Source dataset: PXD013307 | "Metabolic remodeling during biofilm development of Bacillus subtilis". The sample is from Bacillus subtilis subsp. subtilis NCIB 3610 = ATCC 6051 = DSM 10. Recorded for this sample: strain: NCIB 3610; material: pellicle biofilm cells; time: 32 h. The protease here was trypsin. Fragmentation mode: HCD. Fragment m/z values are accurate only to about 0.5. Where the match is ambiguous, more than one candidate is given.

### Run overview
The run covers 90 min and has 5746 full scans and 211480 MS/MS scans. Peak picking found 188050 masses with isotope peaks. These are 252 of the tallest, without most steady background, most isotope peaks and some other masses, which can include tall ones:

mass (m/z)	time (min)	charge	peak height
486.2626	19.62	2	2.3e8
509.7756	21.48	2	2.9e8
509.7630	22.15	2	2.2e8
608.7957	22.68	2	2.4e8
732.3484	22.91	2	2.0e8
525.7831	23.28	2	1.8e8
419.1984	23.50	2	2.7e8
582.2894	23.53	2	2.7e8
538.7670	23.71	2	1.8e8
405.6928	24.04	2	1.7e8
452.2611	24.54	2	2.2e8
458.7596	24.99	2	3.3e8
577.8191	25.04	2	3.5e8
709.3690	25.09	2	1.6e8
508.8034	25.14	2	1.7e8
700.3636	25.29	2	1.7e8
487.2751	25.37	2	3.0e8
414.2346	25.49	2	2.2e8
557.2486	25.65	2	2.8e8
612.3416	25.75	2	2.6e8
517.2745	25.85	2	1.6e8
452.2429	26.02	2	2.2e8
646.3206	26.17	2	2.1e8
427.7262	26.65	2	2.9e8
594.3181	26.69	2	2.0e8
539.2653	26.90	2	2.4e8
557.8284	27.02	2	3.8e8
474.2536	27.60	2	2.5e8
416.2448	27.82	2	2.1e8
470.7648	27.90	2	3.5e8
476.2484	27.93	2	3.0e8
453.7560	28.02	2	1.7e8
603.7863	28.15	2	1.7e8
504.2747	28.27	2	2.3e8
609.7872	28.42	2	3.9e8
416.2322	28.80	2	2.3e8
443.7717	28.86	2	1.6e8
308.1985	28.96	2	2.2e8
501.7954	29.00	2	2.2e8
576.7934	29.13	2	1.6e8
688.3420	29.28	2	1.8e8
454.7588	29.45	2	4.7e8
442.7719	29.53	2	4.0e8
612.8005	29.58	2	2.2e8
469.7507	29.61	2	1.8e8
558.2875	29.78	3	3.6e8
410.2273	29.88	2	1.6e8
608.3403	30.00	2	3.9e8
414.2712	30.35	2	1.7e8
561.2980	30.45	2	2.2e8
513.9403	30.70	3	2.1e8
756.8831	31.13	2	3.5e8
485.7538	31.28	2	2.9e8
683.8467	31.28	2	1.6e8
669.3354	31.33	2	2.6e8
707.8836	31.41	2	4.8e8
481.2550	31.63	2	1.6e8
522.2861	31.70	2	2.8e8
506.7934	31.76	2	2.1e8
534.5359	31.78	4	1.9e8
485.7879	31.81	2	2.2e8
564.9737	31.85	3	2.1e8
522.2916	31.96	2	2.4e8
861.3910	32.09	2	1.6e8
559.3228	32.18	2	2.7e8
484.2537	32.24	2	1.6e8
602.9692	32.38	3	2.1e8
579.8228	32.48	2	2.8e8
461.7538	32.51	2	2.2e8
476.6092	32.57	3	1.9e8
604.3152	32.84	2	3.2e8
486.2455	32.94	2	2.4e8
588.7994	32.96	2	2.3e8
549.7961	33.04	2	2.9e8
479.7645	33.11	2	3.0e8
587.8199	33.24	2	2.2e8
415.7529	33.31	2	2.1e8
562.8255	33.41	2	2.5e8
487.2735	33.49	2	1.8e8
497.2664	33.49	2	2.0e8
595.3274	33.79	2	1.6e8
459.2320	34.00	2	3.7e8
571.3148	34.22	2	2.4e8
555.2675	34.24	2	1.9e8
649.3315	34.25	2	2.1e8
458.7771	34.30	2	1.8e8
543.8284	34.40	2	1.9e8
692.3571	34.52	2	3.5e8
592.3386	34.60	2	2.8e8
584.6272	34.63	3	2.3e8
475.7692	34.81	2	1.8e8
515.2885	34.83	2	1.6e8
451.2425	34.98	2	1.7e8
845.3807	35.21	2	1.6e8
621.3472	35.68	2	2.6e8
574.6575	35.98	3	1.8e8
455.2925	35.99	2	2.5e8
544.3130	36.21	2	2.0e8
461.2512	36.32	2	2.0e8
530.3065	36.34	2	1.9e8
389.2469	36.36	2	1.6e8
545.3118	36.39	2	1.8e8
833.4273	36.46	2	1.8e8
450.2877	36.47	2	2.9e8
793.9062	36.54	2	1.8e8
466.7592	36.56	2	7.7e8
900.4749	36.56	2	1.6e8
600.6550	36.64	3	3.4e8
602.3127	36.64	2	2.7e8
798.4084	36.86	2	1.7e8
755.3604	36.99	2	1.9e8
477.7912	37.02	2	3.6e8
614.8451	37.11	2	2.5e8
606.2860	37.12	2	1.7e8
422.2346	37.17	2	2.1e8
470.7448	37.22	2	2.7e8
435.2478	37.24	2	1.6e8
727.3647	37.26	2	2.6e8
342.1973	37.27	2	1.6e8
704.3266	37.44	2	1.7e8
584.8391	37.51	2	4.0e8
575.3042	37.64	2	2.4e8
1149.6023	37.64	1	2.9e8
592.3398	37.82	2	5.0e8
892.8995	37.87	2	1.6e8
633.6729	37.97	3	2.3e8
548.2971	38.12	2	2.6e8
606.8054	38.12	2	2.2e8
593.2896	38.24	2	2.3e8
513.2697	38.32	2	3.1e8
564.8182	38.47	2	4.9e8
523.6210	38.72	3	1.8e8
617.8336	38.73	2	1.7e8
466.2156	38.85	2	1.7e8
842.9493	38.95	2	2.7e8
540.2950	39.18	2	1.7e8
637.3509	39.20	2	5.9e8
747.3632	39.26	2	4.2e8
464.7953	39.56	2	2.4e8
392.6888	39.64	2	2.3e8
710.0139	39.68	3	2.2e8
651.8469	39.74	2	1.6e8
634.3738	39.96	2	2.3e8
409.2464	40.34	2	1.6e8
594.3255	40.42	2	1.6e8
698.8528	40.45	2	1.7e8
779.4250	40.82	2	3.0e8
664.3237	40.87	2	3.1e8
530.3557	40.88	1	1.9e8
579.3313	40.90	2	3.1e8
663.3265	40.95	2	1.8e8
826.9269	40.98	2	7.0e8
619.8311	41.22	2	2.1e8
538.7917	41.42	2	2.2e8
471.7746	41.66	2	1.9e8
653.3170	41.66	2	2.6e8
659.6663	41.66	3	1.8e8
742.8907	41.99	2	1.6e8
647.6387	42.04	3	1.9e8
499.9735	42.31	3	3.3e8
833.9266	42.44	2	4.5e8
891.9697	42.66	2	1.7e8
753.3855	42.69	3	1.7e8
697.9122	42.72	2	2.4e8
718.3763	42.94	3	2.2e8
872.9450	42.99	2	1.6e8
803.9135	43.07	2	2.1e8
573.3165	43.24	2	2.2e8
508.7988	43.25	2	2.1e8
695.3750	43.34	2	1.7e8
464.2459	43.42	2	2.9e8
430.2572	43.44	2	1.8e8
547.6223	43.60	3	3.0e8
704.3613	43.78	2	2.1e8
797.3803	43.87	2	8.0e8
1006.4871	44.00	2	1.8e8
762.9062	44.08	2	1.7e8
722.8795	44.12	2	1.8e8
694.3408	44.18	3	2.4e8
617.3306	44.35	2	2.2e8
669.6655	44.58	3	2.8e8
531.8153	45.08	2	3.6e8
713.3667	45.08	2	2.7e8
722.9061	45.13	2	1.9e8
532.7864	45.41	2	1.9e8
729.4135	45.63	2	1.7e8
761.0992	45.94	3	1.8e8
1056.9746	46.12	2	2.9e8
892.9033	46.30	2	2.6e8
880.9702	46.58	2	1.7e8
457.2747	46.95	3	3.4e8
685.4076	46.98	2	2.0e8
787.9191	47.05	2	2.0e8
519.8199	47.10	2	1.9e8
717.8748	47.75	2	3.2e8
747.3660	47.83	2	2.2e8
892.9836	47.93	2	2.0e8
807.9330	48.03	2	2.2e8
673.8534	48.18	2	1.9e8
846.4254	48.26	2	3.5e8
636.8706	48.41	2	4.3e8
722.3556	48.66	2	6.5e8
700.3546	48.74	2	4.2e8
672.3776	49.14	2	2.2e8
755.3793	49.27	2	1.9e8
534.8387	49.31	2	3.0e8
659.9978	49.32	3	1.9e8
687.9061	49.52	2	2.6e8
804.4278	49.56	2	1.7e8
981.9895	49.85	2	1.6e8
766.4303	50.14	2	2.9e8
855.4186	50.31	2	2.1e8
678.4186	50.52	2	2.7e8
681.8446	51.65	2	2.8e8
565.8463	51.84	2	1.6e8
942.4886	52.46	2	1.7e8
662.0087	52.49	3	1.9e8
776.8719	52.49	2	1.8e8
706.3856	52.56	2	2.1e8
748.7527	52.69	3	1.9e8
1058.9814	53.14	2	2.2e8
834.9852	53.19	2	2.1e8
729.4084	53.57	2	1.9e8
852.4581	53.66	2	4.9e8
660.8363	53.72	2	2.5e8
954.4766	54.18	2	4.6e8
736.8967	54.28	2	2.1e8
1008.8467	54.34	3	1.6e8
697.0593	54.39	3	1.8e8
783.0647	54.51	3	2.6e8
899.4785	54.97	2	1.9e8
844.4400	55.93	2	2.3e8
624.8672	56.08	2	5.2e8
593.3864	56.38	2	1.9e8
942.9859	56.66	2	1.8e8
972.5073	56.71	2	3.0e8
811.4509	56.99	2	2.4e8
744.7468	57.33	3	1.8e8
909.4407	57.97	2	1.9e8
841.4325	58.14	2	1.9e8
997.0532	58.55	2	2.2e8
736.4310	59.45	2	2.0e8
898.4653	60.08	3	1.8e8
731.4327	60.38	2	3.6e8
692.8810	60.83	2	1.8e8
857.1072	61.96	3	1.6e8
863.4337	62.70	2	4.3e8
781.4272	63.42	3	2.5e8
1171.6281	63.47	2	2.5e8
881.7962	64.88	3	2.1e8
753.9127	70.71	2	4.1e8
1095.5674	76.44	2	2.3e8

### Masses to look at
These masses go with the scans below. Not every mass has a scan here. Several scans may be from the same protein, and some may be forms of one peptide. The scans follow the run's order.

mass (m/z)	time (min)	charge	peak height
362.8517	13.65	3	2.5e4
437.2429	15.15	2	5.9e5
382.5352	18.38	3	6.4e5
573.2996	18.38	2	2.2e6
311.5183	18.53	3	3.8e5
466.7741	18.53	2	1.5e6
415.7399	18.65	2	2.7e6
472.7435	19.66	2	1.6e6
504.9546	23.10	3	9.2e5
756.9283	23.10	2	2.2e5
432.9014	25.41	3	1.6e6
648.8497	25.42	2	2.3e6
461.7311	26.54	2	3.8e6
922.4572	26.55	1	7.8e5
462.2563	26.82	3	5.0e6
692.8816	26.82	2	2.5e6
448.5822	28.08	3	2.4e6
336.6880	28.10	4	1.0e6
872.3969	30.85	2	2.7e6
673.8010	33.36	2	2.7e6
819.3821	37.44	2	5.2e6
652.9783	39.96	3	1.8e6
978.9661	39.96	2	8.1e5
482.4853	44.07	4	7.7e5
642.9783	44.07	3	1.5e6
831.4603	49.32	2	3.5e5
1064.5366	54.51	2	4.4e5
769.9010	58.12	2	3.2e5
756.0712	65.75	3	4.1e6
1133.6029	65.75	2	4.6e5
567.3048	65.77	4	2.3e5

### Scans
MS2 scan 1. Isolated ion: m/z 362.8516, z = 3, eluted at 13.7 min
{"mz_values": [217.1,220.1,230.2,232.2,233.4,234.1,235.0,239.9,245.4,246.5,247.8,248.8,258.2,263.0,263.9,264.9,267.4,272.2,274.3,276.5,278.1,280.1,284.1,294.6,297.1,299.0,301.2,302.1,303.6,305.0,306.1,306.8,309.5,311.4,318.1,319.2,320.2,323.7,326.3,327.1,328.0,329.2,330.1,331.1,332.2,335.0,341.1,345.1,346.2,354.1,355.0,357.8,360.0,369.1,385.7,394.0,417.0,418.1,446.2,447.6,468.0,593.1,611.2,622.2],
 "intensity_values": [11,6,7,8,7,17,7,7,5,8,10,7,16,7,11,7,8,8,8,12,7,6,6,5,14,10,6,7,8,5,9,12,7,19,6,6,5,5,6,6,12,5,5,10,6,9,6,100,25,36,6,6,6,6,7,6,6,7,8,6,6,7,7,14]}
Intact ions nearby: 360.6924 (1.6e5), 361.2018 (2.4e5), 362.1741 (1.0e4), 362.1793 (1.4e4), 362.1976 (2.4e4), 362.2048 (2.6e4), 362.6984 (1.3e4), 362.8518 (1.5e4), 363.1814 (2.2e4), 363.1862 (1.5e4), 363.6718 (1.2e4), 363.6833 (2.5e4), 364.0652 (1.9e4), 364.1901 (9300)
Leading candidate: not identified

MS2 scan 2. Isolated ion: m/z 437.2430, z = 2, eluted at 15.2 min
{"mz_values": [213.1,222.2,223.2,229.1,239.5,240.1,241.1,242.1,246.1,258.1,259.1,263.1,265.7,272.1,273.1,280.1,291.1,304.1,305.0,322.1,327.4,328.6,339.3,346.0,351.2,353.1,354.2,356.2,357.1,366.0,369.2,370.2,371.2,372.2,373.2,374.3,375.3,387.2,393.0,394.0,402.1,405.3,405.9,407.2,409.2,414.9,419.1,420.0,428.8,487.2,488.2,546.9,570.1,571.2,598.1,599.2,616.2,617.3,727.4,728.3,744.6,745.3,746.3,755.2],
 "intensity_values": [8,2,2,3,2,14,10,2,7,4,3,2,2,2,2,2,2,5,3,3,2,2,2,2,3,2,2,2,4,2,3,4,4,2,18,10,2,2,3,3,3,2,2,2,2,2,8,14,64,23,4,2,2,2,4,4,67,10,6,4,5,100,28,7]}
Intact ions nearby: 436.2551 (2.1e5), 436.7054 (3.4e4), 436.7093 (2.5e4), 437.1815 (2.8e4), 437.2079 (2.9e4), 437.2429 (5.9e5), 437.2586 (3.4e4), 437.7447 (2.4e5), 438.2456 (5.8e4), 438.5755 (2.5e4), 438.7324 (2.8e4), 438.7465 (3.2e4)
Leading candidate: KEELQAR
Estimated confidence: 99%
Competing matches: -
Explained peaks:
240.1  b2-18
246.1  y2
258.1  b2
357.1  y3-17
369.2  b3-18
370.2  b3-17
373.2  y6^2
387.2  b3
487.2  y4
488.2  y4+i
616.2  y5
617.3  y5+i
727.4  y6-18
745.3  y6
746.3  y6+i

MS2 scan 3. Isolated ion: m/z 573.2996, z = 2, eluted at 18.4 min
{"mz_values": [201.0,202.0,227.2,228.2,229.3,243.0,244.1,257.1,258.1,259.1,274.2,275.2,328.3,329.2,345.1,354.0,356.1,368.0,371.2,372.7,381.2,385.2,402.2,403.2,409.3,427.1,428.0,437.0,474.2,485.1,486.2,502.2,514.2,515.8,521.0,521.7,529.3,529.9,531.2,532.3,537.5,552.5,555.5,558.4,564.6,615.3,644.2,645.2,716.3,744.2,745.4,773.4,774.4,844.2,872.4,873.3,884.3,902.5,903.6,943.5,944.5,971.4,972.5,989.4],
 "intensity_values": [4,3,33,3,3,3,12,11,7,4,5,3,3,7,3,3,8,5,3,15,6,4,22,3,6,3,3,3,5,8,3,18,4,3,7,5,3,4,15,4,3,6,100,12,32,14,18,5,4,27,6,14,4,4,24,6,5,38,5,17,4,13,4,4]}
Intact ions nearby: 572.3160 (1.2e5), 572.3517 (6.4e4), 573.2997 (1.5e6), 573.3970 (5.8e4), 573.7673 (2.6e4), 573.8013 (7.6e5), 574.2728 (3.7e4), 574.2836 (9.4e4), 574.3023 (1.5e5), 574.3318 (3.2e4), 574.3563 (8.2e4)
Leading candidate: SREEIEQVR
Estimated confidence: 99%
Competing matches: -
Explained peaks:
227.2  b2-17
244.1  b2
257.1  y2-17 or y4-18^2
274.2  y2
345.1  a3
356.1  b3-17
372.7  b6^2
385.2  y3-17
402.2  y3
403.2  y3+i
474.2  a4
485.1  b4-17
486.2  b4-17+i
502.2  b4
514.2  y4-17
531.2  y4
532.3  y4+i
564.6  parent-18^2
615.3  b5
644.2  y5
645.2  y5+i
744.2  b6
745.4  b6+i
773.4  y6
774.4  y6+i
872.4  b7
873.3  b7+i
884.3  y7-18
902.5  y7
903.6  y7+i
943.5  a8
971.4  b8
972.5  b8+i

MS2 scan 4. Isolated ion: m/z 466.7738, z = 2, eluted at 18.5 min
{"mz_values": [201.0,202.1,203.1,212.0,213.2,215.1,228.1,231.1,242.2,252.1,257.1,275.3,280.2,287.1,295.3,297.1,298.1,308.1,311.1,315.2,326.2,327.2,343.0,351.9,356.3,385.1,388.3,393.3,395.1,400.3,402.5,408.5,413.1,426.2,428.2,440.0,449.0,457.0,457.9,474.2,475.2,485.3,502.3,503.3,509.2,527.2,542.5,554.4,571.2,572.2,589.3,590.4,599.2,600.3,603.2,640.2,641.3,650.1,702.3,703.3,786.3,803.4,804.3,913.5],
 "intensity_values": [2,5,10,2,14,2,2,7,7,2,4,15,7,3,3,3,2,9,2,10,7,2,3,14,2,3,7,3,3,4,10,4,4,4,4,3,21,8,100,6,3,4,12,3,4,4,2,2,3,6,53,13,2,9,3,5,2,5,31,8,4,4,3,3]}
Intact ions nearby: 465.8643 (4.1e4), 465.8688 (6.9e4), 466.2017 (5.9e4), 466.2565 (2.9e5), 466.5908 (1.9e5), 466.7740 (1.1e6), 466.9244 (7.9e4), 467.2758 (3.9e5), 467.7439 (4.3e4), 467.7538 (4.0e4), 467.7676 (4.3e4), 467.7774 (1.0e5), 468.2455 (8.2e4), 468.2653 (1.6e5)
Leading candidate: ETLSNLKK
Estimated confidence: 99%
Competing matches: -
Explained peaks:
203.1  a2
213.2  b2-18
231.1  b2
257.1  y2-18
275.3  y2
326.2  b3-18
351.9  y6^2
388.3  y3
402.5  y7^2
413.1  b4-18
457.9  parent-18^2
485.3  y4-17
502.3  y4
503.3  y4+i
527.2  b5-18
589.3  y5
590.4  y5+i
702.3  y6
703.3  y6+i
786.3  b7
803.4  y7
804.3  y7+i

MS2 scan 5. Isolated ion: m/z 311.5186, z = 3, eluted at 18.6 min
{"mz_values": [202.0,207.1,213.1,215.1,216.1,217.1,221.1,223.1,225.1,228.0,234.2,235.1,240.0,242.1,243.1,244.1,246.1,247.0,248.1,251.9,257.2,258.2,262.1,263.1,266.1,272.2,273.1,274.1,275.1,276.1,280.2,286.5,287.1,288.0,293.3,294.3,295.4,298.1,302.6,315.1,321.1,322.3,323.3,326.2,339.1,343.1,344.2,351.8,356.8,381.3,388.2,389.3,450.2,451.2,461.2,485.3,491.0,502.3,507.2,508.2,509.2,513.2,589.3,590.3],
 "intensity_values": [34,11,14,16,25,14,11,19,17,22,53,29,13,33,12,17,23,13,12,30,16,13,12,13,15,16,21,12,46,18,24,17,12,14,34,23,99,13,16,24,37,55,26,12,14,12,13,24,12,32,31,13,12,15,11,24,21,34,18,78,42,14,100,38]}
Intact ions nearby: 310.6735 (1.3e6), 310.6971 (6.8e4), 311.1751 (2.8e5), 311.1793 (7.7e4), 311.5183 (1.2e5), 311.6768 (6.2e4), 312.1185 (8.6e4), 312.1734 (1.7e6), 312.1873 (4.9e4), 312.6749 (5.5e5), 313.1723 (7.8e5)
The same neutral mass as scan 4, at another charge and at about the same time. Shared peaks include that scan's y2, y3, y4, y5 and y6^2.
Leading candidate: ETLSNLKK
Estimated confidence: 98%
Competing matches: -
Explained peaks:
216.1  b4^2
251.9  y4^2
273.1  b5^2
275.1  y2
295.4  y5^2
344.2  b3
351.8  y6^2
388.2  y3
502.3  y4
589.3  y5
590.3  y5+i

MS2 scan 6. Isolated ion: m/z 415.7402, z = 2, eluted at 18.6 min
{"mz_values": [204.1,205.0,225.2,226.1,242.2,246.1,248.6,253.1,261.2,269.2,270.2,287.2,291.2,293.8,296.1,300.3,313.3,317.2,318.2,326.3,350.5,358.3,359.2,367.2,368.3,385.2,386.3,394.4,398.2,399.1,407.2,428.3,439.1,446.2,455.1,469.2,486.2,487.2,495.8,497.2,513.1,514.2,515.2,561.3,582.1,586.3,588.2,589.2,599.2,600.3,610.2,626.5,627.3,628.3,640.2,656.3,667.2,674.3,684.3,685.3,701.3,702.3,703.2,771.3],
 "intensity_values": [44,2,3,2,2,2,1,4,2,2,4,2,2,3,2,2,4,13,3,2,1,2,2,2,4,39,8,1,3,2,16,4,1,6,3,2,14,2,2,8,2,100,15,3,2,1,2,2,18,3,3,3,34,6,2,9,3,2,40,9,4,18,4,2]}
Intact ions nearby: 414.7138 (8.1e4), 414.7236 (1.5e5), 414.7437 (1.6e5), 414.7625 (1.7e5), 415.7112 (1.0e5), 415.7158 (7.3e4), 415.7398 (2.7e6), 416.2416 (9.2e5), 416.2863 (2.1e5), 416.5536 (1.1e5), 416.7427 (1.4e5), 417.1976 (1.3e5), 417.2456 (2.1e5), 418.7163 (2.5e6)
Leading candidate: RLDEIGK
Estimated confidence: 98%
Competing matches: -
Explained peaks:
204.1  y2
253.1  b2-17
270.2  b2
300.3  y3-17
317.2  y3
368.3  b3-17
385.2  b3
386.3  b3+i
428.3  y4-18
446.2  y4
486.2  a4
497.2  b4-17
514.2  b4
515.2  b4+i
561.3  y5
599.2  a5
610.2  b5-17
627.3  b5
628.3  b5+i
656.3  y6-18 or a6
674.3  y6
684.3  b6
685.3  b6+i

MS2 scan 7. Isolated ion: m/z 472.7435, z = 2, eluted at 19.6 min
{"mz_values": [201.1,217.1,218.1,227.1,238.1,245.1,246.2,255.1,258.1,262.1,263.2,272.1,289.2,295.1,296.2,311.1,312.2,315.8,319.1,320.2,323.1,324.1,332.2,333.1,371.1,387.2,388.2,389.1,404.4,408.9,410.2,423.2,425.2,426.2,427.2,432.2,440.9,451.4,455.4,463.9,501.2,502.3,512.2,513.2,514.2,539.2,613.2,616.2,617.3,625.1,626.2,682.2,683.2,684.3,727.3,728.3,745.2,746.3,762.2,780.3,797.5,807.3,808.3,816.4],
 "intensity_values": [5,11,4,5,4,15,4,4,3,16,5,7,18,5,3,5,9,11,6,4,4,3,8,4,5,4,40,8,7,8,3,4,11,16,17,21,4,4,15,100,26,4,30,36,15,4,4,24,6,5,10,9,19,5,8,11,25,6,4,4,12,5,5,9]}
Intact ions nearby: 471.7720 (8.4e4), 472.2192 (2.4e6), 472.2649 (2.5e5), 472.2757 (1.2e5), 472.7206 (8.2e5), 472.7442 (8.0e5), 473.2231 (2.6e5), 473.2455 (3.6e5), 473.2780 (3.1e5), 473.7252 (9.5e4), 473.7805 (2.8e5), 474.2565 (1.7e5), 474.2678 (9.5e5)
Leading candidate: QAEDIVNR
Estimated confidence: 99%
Competing matches: -
Explained peaks:
272.1  y2-17
289.2  y2
311.1  b3-18
312.2  b3-17
371.1  y3-17
388.2  y3
389.1  y3+i
426.2  b4-18
427.2  b4-17
463.9  parent-18^2
501.2  y4
502.3  y4+i
539.2  b5-18
616.2  y5
617.3  y5+i
727.3  y6-18
728.3  y6-17
745.2  y6
746.3  y6+i
816.4  y7

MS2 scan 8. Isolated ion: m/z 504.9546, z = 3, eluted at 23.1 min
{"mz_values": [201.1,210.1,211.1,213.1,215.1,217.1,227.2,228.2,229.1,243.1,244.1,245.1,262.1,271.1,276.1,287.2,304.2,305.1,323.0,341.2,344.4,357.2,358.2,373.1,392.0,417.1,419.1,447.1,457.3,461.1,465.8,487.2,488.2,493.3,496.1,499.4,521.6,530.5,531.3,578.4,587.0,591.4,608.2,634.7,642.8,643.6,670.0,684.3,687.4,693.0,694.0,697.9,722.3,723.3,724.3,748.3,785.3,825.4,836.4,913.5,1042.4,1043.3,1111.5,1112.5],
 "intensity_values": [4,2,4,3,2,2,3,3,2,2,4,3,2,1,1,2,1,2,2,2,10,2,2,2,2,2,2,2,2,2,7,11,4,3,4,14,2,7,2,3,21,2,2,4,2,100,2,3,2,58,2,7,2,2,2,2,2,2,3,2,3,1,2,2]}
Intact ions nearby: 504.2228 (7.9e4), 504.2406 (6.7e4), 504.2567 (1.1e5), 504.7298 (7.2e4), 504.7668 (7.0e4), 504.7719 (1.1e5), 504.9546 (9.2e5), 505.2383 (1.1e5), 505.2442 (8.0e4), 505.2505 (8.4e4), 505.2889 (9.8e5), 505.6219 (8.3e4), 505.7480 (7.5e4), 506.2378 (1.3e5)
Leading candidate: KVLLEQDRNLER
Estimated confidence: 99%
Competing matches: -
Explained peaks:
210.1  b2-18
211.1  b2-17
341.2  b3
344.4  y5^2
417.1  y3
465.8  y7^2
499.4  parent-18^3
530.5  y8^2
587.0  y9^2
643.6  y10^2
693.0  y11^2

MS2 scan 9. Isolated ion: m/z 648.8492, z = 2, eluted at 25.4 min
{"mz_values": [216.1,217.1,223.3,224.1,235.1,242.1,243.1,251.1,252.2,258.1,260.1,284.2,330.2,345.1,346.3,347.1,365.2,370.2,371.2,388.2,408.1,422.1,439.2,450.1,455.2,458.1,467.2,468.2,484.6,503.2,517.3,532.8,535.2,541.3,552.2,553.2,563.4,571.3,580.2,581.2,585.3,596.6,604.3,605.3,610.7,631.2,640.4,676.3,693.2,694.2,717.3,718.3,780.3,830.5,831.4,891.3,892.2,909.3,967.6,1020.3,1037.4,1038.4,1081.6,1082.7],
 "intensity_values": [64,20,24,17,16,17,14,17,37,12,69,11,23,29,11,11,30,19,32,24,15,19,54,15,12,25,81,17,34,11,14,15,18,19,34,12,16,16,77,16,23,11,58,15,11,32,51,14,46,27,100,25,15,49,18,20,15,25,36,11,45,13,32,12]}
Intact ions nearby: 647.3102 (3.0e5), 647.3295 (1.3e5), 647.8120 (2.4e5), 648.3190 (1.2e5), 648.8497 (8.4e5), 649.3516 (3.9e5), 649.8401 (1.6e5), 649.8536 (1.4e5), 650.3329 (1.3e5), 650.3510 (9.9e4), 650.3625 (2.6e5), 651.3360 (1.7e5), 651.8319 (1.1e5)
Leading candidate: SQNHILSEQLK
Estimated confidence: 99%
Competing matches: -
Explained peaks:
216.1  b2
242.1  y2-18
260.1  y2
330.2  b3
370.2  y3-18
371.2  y3-17
388.2  y3
439.2  a4
450.1  b4-17
467.2  b4
468.2  b4+i
484.6  y8^2
517.3  y4
541.3  y9^2
580.2  b5
581.2  b5+i
604.3  y5
676.3  b6-17
693.2  b6
694.2  b6+i
717.3  y6
718.3  y6+i
780.3  b7
830.5  y7
831.4  y7+i
891.3  b8-18
909.3  b8
967.6  y8
1037.4  b9
1038.4  b9+i
1081.6  y9
1082.7  y9+i

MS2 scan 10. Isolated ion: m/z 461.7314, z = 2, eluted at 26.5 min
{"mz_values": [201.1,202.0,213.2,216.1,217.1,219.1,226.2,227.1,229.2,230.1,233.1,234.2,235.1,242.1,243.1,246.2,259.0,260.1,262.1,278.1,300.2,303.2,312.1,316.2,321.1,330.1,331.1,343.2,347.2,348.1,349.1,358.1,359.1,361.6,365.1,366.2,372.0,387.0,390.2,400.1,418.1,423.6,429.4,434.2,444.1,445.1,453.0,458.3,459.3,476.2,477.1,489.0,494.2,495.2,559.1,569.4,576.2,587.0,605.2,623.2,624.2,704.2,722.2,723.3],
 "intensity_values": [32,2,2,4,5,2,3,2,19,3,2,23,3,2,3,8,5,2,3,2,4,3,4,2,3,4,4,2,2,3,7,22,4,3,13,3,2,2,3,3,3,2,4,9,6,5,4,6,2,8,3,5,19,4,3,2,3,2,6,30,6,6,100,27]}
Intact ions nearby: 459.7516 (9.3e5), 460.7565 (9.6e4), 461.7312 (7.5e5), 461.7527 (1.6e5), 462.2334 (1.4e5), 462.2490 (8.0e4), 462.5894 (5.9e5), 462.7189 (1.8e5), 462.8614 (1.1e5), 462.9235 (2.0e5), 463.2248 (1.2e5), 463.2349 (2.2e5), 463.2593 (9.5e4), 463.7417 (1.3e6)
Leading candidate: SIVEEMSK
Estimated confidence: 99%
Competing matches: -
Explained peaks:
201.1  b2
216.1  y2-18
217.1  y2-17
234.2  y2
300.2  b3
348.1  y3-17
365.1  y3
366.2  y3+i
476.2  y4-18
494.2  y4
495.2  y4+i
623.2  y5
624.2  y5+i
722.2  y6
723.3  y6+i

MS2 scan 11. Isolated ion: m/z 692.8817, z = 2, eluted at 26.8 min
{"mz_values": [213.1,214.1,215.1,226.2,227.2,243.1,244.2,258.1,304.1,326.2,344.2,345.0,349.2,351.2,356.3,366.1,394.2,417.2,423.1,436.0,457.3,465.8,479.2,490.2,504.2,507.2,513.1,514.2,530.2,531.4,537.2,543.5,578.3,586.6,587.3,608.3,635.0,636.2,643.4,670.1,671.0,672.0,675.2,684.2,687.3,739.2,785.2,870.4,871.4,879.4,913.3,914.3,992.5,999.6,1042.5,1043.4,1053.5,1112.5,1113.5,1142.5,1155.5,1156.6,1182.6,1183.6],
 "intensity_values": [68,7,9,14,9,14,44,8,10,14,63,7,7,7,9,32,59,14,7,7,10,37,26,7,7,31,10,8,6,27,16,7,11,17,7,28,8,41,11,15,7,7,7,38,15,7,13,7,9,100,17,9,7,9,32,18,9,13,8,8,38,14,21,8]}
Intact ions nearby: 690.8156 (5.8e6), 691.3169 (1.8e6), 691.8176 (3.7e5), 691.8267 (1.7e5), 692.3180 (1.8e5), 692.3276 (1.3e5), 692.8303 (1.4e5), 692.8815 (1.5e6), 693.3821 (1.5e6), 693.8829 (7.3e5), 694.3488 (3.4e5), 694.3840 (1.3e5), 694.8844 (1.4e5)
Against scan 8, this peptide measures about 128.09 Da lighter. The peaks in common include scan 8's y3, y5^2, y7^2, y8^2 and y10^2. Moved by the same mass: that scan's b3 to 213.1 (b2 here).
Leading candidate: VLLEQDRNLER
Estimated confidence: 99%
Competing matches: -
Explained peaks:
213.1  b2
304.1  y2
326.2  b3
344.2  y5^2
417.2  y3
465.8  y7^2
530.2  y8^2
531.4  y4
643.4  y10^2
684.2  parent-18^2
687.3  y5
1182.6  a10

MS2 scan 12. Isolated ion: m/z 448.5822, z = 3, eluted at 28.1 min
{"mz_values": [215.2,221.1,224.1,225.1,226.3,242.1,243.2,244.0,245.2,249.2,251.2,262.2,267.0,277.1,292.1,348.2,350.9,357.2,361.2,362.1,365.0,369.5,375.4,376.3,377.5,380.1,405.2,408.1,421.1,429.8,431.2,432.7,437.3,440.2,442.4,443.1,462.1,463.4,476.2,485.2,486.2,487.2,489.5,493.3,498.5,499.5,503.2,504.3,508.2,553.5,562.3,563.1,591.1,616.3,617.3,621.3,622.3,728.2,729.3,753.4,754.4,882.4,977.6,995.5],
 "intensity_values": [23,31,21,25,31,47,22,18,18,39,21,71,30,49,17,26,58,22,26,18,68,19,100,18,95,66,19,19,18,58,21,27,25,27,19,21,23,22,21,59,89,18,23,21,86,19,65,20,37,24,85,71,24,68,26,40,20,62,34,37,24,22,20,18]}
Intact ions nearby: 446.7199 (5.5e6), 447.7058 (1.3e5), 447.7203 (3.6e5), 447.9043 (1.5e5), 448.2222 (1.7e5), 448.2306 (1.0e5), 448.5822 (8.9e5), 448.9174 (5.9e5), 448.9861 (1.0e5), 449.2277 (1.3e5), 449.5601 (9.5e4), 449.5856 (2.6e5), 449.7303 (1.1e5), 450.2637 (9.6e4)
Leading candidate: GYKLEHIQLDK
Estimated confidence: 99%
Competing matches: -
Explained peaks:
221.1  b2
262.2  y2
357.2  y3-18
365.0  b6^2
375.4  y9^3 or y3
377.5  y6^2
421.1  b7^2
429.8  y10^3
462.1  b4
476.2  b8-18^2
485.2  b8^2
498.5  y8^2
503.2  y4
504.3  y4+i
562.3  y9^2
616.3  y5
617.3  y5+i
753.4  y6
882.4  y7
995.5  y8

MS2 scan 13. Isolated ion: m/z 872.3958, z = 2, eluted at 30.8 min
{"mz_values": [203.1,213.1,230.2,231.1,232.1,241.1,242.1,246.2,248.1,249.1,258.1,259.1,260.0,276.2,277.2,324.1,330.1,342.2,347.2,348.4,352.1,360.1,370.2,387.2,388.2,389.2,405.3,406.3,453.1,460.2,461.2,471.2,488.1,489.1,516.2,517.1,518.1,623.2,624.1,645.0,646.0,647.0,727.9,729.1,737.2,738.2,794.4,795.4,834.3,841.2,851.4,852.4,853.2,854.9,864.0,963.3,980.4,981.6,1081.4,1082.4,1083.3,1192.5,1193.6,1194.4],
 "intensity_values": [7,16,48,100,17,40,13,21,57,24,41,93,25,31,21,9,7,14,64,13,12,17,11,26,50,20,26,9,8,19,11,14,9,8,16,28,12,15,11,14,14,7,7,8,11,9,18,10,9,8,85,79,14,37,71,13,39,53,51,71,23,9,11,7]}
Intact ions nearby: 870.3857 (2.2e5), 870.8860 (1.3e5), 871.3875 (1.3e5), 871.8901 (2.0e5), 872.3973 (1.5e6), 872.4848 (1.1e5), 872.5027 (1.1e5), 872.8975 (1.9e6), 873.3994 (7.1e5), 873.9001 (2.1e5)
Leading candidate: QFEEETEGGNYITAR
Estimated confidence: 99%
Competing matches: -
Explained peaks:
246.2  y2
248.1  a2
258.1  b2-18
259.1  b2-17
276.2  b2
330.1  y3-17
347.2  y3
387.2  b3-18
388.2  b3-17
405.3  b3
406.3  b3+i
460.2  y4
516.2  b4-18
517.1  b4-17
518.1  b4-17+i
623.2  y5
737.2  y6
794.4  y7
795.4  y7+i
851.4  y8
980.4  y9
1081.4  y10
1192.5  y11-18
1193.6  y11-17

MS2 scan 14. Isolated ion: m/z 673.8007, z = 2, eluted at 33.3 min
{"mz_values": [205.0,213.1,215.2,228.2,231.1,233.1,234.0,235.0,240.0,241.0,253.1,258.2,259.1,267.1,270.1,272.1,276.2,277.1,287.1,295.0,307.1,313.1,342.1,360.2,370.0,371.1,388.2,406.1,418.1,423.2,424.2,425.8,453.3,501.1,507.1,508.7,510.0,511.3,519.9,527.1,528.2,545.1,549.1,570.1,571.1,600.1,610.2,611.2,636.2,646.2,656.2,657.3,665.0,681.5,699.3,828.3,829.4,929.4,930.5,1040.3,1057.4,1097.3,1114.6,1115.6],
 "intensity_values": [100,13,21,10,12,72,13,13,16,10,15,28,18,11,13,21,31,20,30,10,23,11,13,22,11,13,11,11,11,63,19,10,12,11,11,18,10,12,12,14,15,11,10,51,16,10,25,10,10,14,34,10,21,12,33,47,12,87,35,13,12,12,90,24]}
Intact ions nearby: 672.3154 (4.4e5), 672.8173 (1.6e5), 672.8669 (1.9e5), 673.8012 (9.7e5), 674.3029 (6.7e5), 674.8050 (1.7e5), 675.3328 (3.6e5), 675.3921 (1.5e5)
Leading candidate: MTGQTEEFFEK
Estimated confidence: 99%
Competing matches: -
Explained peaks:
205.0  a2
215.2  b2-18
233.1  b2
272.1  b3-18
276.2  y2
418.1  b4
423.2  y3
424.2  y3+i
501.1  b5-18
570.1  y4
571.1  y4+i
665.0  parent-18^2
699.3  y5
828.3  y6
829.4  y6+i
929.4  y7
930.5  y7+i
1057.4  y8
1114.6  y9
1115.6  y9+i

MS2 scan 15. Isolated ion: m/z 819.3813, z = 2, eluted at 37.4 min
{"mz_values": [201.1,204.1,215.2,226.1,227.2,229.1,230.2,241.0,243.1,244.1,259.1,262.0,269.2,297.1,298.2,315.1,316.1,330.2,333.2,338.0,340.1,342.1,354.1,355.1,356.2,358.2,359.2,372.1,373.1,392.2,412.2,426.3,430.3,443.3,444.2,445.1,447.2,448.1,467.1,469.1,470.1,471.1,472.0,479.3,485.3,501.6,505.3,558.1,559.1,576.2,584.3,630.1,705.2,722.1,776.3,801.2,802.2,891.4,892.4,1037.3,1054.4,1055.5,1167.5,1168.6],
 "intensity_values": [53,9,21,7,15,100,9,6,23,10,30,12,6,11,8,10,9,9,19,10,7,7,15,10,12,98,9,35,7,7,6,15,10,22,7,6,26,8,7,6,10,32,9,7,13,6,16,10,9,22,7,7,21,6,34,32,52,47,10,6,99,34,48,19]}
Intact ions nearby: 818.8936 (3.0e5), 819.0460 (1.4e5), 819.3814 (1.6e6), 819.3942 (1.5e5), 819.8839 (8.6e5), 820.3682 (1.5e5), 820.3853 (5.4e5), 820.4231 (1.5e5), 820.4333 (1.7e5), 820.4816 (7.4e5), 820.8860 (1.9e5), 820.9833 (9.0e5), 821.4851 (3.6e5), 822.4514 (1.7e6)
Leading candidate: VEELLYDAEENADK
Estimated confidence: 99%
Competing matches: -
Explained peaks:
201.1  a2
229.1  b2
262.0  y2
315.1  y3-18
330.2  a3
333.2  y3
340.1  b3-18
358.2  b3
359.2  b3+i
443.3  a4
447.2  y4
448.1  y4+i
471.1  b4
472.0  b4+i
576.2  y5
584.3  b5
705.2  y6
776.3  y7
891.4  y8
892.4  y8+i
1037.3  y9-17
1054.4  y9
1055.5  y9+i
1167.5  y10
1168.6  y10+i

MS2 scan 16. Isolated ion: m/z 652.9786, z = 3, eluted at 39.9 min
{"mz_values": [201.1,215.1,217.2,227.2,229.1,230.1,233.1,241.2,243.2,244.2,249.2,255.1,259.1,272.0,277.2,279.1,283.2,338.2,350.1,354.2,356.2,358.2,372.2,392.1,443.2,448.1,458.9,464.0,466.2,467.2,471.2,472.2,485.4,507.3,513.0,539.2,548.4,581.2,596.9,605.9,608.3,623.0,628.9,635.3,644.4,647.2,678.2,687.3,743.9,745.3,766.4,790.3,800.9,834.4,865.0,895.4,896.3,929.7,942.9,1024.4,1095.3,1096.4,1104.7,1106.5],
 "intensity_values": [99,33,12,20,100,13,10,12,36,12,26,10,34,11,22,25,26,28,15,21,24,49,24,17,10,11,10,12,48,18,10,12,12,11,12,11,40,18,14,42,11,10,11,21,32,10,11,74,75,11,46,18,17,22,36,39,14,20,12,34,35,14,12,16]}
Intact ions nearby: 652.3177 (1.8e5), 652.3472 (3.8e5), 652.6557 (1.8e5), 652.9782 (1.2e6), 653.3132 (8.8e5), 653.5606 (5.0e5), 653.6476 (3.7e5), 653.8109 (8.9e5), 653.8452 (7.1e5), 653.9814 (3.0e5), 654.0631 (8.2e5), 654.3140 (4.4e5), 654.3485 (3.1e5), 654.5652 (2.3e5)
Compared with scan 15, the neutral mass is about 319.17 Da heavier. Shared peaks include scan 15's b2, b3 and b4. Shifted by that mass: scan 15's y2 to 581.2 (y4 here), y4 to 766.4 (y6 here), y5 to 895.4 (y7 here), y6 to 1024.4 (y8 here), y7 to 1095.3 (y9 here).
Leading candidate: VEELLYDAEENADKYR
Estimated confidence: 99%
Competing matches: -
Explained peaks:
201.1  a2
229.1  b2
338.2  y2
358.2  b3
466.2  y3
471.2  b4
513.0  y8^2
548.4  y9^2
581.2  y4
605.9  y10^2
635.3  y5-17
644.4  b11-18^2
647.2  parent-18^3
687.3  y11^2
743.9  y12^2
766.4  y6
800.9  y13^2
834.4  a7
865.0  y14^2
895.4  y7
896.3  y7+i
929.7  y15^2
1024.4  y8
1095.3  y9
1096.4  y9+i

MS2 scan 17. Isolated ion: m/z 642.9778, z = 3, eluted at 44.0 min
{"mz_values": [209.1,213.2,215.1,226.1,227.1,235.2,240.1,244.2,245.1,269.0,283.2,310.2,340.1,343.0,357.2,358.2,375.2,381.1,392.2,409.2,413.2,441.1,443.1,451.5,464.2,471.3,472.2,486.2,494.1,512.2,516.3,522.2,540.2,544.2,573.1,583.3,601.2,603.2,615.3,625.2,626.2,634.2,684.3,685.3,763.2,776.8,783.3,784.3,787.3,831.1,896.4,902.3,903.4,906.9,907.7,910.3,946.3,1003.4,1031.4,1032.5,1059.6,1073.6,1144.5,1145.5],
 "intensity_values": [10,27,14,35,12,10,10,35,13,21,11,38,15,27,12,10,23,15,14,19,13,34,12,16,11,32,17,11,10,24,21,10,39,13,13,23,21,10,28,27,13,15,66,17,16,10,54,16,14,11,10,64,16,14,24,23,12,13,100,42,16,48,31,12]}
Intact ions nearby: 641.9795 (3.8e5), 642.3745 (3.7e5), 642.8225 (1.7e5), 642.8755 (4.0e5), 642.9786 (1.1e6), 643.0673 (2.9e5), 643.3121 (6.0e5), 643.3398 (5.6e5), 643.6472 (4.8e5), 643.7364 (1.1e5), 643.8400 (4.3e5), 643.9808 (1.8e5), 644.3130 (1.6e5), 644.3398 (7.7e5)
Leading candidate: WREEWDEIVTAHMPK
Estimated confidence: 99%
Competing matches: -
Explained peaks:
226.1  y2-18
244.2  y2
343.0  b2
357.2  y3-18
375.2  y3
392.2  y7^2
486.2  y12^3
512.2  y4
516.3  b7^2
583.3  y5
601.2  b4
684.3  y6
685.3  y6+i
776.8  b12^2
783.3  y7
784.3  y7+i
787.3  b5
896.4  y8
902.3  b6
903.4  b6+i
1031.4  b7
1032.5  b7+i
1144.5  b8
1145.5  b8+i

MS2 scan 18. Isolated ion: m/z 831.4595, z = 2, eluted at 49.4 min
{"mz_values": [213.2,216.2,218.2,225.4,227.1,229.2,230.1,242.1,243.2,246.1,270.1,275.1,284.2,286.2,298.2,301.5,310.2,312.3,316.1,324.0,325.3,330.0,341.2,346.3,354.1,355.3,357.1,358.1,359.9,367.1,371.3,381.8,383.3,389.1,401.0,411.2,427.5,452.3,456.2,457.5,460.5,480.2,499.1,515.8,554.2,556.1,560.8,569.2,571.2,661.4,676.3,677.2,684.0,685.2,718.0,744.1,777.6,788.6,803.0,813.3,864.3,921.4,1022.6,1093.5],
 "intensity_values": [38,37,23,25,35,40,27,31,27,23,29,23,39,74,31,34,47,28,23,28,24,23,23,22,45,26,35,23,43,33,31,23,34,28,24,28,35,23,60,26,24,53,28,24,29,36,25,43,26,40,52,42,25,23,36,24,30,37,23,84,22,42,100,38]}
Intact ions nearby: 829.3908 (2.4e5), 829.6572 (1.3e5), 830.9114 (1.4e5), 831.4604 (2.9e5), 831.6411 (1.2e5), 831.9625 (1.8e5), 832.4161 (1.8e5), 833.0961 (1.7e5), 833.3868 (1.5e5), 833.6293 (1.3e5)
Leading candidate: DAVLGLATGSTPVGLYK
Estimated confidence: 99%
Competing matches: -
Explained peaks:
286.2  b3
310.2  y2
456.2  b5
480.2  y4
569.2  b6
676.3  y6
777.6  y7
864.3  y8
921.4  y9
1022.6  y10
1093.5  y11

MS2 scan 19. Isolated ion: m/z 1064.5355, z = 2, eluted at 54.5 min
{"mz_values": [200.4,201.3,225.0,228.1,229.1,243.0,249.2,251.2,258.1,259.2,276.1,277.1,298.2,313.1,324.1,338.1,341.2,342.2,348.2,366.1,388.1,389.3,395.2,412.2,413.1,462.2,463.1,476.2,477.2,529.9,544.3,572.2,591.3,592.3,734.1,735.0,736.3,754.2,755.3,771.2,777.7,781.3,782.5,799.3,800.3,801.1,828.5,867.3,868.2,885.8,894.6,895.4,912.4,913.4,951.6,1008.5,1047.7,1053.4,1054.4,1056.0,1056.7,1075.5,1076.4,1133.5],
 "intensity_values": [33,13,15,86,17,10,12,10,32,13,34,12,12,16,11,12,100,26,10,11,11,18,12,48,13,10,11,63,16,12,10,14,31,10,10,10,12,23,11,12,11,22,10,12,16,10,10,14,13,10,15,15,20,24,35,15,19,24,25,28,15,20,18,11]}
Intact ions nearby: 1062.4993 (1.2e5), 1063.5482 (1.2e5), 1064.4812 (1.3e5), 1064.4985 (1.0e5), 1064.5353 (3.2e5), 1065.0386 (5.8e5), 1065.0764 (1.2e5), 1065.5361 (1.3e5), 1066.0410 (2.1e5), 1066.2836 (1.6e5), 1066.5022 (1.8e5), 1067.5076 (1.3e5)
Leading candidate: NLLAYSHLYGELYDSLEK
Estimated confidence: 99%
Competing matches: -
Explained peaks:
228.1  b2
258.1  y2-18
276.1  y2
324.1  b3-17
341.2  b3
389.3  y3
395.2  b4-17
412.2  b4
413.1  b4+i
476.2  y4
477.2  y4+i
591.3  y5
592.3  y5+i
736.3  y6-18
754.2  y6
755.3  y6+i
781.3  b7-18
782.5  b7-18+i
799.3  b7
867.3  y7
895.4  b8-17
912.4  b8
1053.4  y9
1075.5  b9
1076.4  b9+i

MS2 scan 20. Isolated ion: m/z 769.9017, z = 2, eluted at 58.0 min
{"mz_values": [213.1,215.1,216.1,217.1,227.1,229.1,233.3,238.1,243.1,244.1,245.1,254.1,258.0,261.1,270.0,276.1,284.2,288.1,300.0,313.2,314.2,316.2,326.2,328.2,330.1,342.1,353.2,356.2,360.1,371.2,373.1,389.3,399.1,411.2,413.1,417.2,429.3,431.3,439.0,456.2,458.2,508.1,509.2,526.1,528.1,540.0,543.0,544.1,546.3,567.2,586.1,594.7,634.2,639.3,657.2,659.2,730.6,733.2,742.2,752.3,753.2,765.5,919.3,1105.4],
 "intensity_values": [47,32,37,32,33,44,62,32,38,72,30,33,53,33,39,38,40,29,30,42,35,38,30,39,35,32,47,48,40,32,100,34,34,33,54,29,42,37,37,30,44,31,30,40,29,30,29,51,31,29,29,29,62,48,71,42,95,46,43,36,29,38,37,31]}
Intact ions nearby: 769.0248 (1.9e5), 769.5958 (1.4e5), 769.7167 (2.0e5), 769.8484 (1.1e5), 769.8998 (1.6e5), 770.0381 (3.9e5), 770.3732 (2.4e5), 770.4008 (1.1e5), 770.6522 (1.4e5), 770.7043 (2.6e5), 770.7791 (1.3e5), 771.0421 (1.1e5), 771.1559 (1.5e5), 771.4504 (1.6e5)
Leading candidate: not identified

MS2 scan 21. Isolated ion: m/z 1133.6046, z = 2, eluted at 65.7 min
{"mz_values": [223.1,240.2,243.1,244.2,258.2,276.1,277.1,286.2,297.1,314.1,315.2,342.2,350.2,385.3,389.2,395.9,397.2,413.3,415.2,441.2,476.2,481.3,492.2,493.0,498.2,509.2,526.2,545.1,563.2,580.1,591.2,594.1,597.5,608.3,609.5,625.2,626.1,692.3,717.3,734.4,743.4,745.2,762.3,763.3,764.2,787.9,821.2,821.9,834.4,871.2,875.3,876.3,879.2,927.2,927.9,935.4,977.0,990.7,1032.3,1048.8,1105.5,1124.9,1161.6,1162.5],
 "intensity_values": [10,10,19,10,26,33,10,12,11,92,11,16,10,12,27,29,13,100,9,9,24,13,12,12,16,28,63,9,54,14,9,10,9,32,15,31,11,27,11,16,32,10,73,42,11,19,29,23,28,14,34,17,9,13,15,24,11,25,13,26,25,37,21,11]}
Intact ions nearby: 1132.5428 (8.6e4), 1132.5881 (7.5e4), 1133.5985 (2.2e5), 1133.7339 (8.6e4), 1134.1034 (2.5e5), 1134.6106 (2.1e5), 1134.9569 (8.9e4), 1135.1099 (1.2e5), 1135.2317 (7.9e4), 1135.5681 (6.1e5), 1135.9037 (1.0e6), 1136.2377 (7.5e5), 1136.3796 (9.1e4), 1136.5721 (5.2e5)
Leading candidate: ANQVLVHIDDLLTAAESSIEK
Estimated confidence: 99%
Competing matches: -
Explained peaks:
276.1  y2
286.2  a3
297.1  b3-17
314.1  b3
389.2  y3
413.3  b4
476.2  y4
498.2  a5
509.2  b5-17
526.2  b5
563.2  y5
608.3  b6-17
625.2  b6
626.1  b6+i
692.3  y6
734.4  a7
762.3  b7
834.4  y8
875.3  b8
876.3  b8+i
935.4  y9
977.0  y18^2
1105.5  b10
1124.9  parent-18^2
1161.6  y11
1162.5  y11+i

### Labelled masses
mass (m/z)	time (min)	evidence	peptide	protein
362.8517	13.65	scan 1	unknown	-
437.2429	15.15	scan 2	KEELQAR	ezrA
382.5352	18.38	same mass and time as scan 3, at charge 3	SREEIEQVR	ezrA
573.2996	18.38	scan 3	SREEIEQVR	ezrA
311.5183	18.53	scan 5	ETLSNLKK	ezrA
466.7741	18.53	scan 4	ETLSNLKK	ezrA
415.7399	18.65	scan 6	RLDEIGK	ezrA (or a close relative)
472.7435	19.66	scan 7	QAEDIVNR	ezrA
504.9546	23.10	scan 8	KVLLEQDRNLER	ezrA
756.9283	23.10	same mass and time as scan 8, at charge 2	KVLLEQDRNLER	ezrA
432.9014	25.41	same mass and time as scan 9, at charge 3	SQNHILSEQLK	ezrA
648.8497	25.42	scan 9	SQNHILSEQLK	ezrA
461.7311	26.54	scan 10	SIVEEMSK	ezrA
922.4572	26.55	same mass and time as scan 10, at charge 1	SIVEEMSK	ezrA
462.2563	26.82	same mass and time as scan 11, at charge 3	VLLEQDRNLER	ezrA
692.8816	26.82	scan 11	VLLEQDRNLER	ezrA
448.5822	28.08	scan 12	GYKLEHIQLDK	ezrA
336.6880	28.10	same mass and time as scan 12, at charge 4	GYKLEHIQLDK	ezrA
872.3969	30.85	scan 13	QFEEETEGGNYITAR	ezrA
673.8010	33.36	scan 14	MTGQTEEFFEK	ezrA
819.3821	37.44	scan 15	VEELLYDAEENADK	ezrA
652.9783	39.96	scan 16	VEELLYDAEENADKYR	ezrA
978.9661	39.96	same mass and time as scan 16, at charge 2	VEELLYDAEENADKYR	ezrA
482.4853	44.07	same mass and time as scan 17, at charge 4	WREEWDEIVTAHMPK	ezrA
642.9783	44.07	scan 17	WREEWDEIVTAHMPK	ezrA
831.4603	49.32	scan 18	DAVLGLATGSTPVGLYK	gamA
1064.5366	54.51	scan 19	NLLAYSHLYGELYDSLEK	ezrA
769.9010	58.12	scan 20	unknown	-
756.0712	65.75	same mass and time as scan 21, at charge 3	ANQVLVHIDDLLTAAESSIEK	ezrA
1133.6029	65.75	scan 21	ANQVLVHIDDLLTAAESSIEK	ezrA
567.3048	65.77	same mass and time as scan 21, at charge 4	ANQVLVHIDDLLTAAESSIEK	ezrA

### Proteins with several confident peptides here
- Scans 2, 3, 4, 5, 6, 7, 8, 9, 10, 11, 12, 13, 14, 15, 16, 17, 19 and 21: 17 peptides of Septation ring formation regulator EzrA (ezrA, O34894). These scans cover residues 43-50, 56-97, 101-121, 136-144, 153-170, 181-207, 244-254, 355-361, 410-424, 479-486 and 513-523 of its 562 residues. 1 of the peptides could also come from a close relative.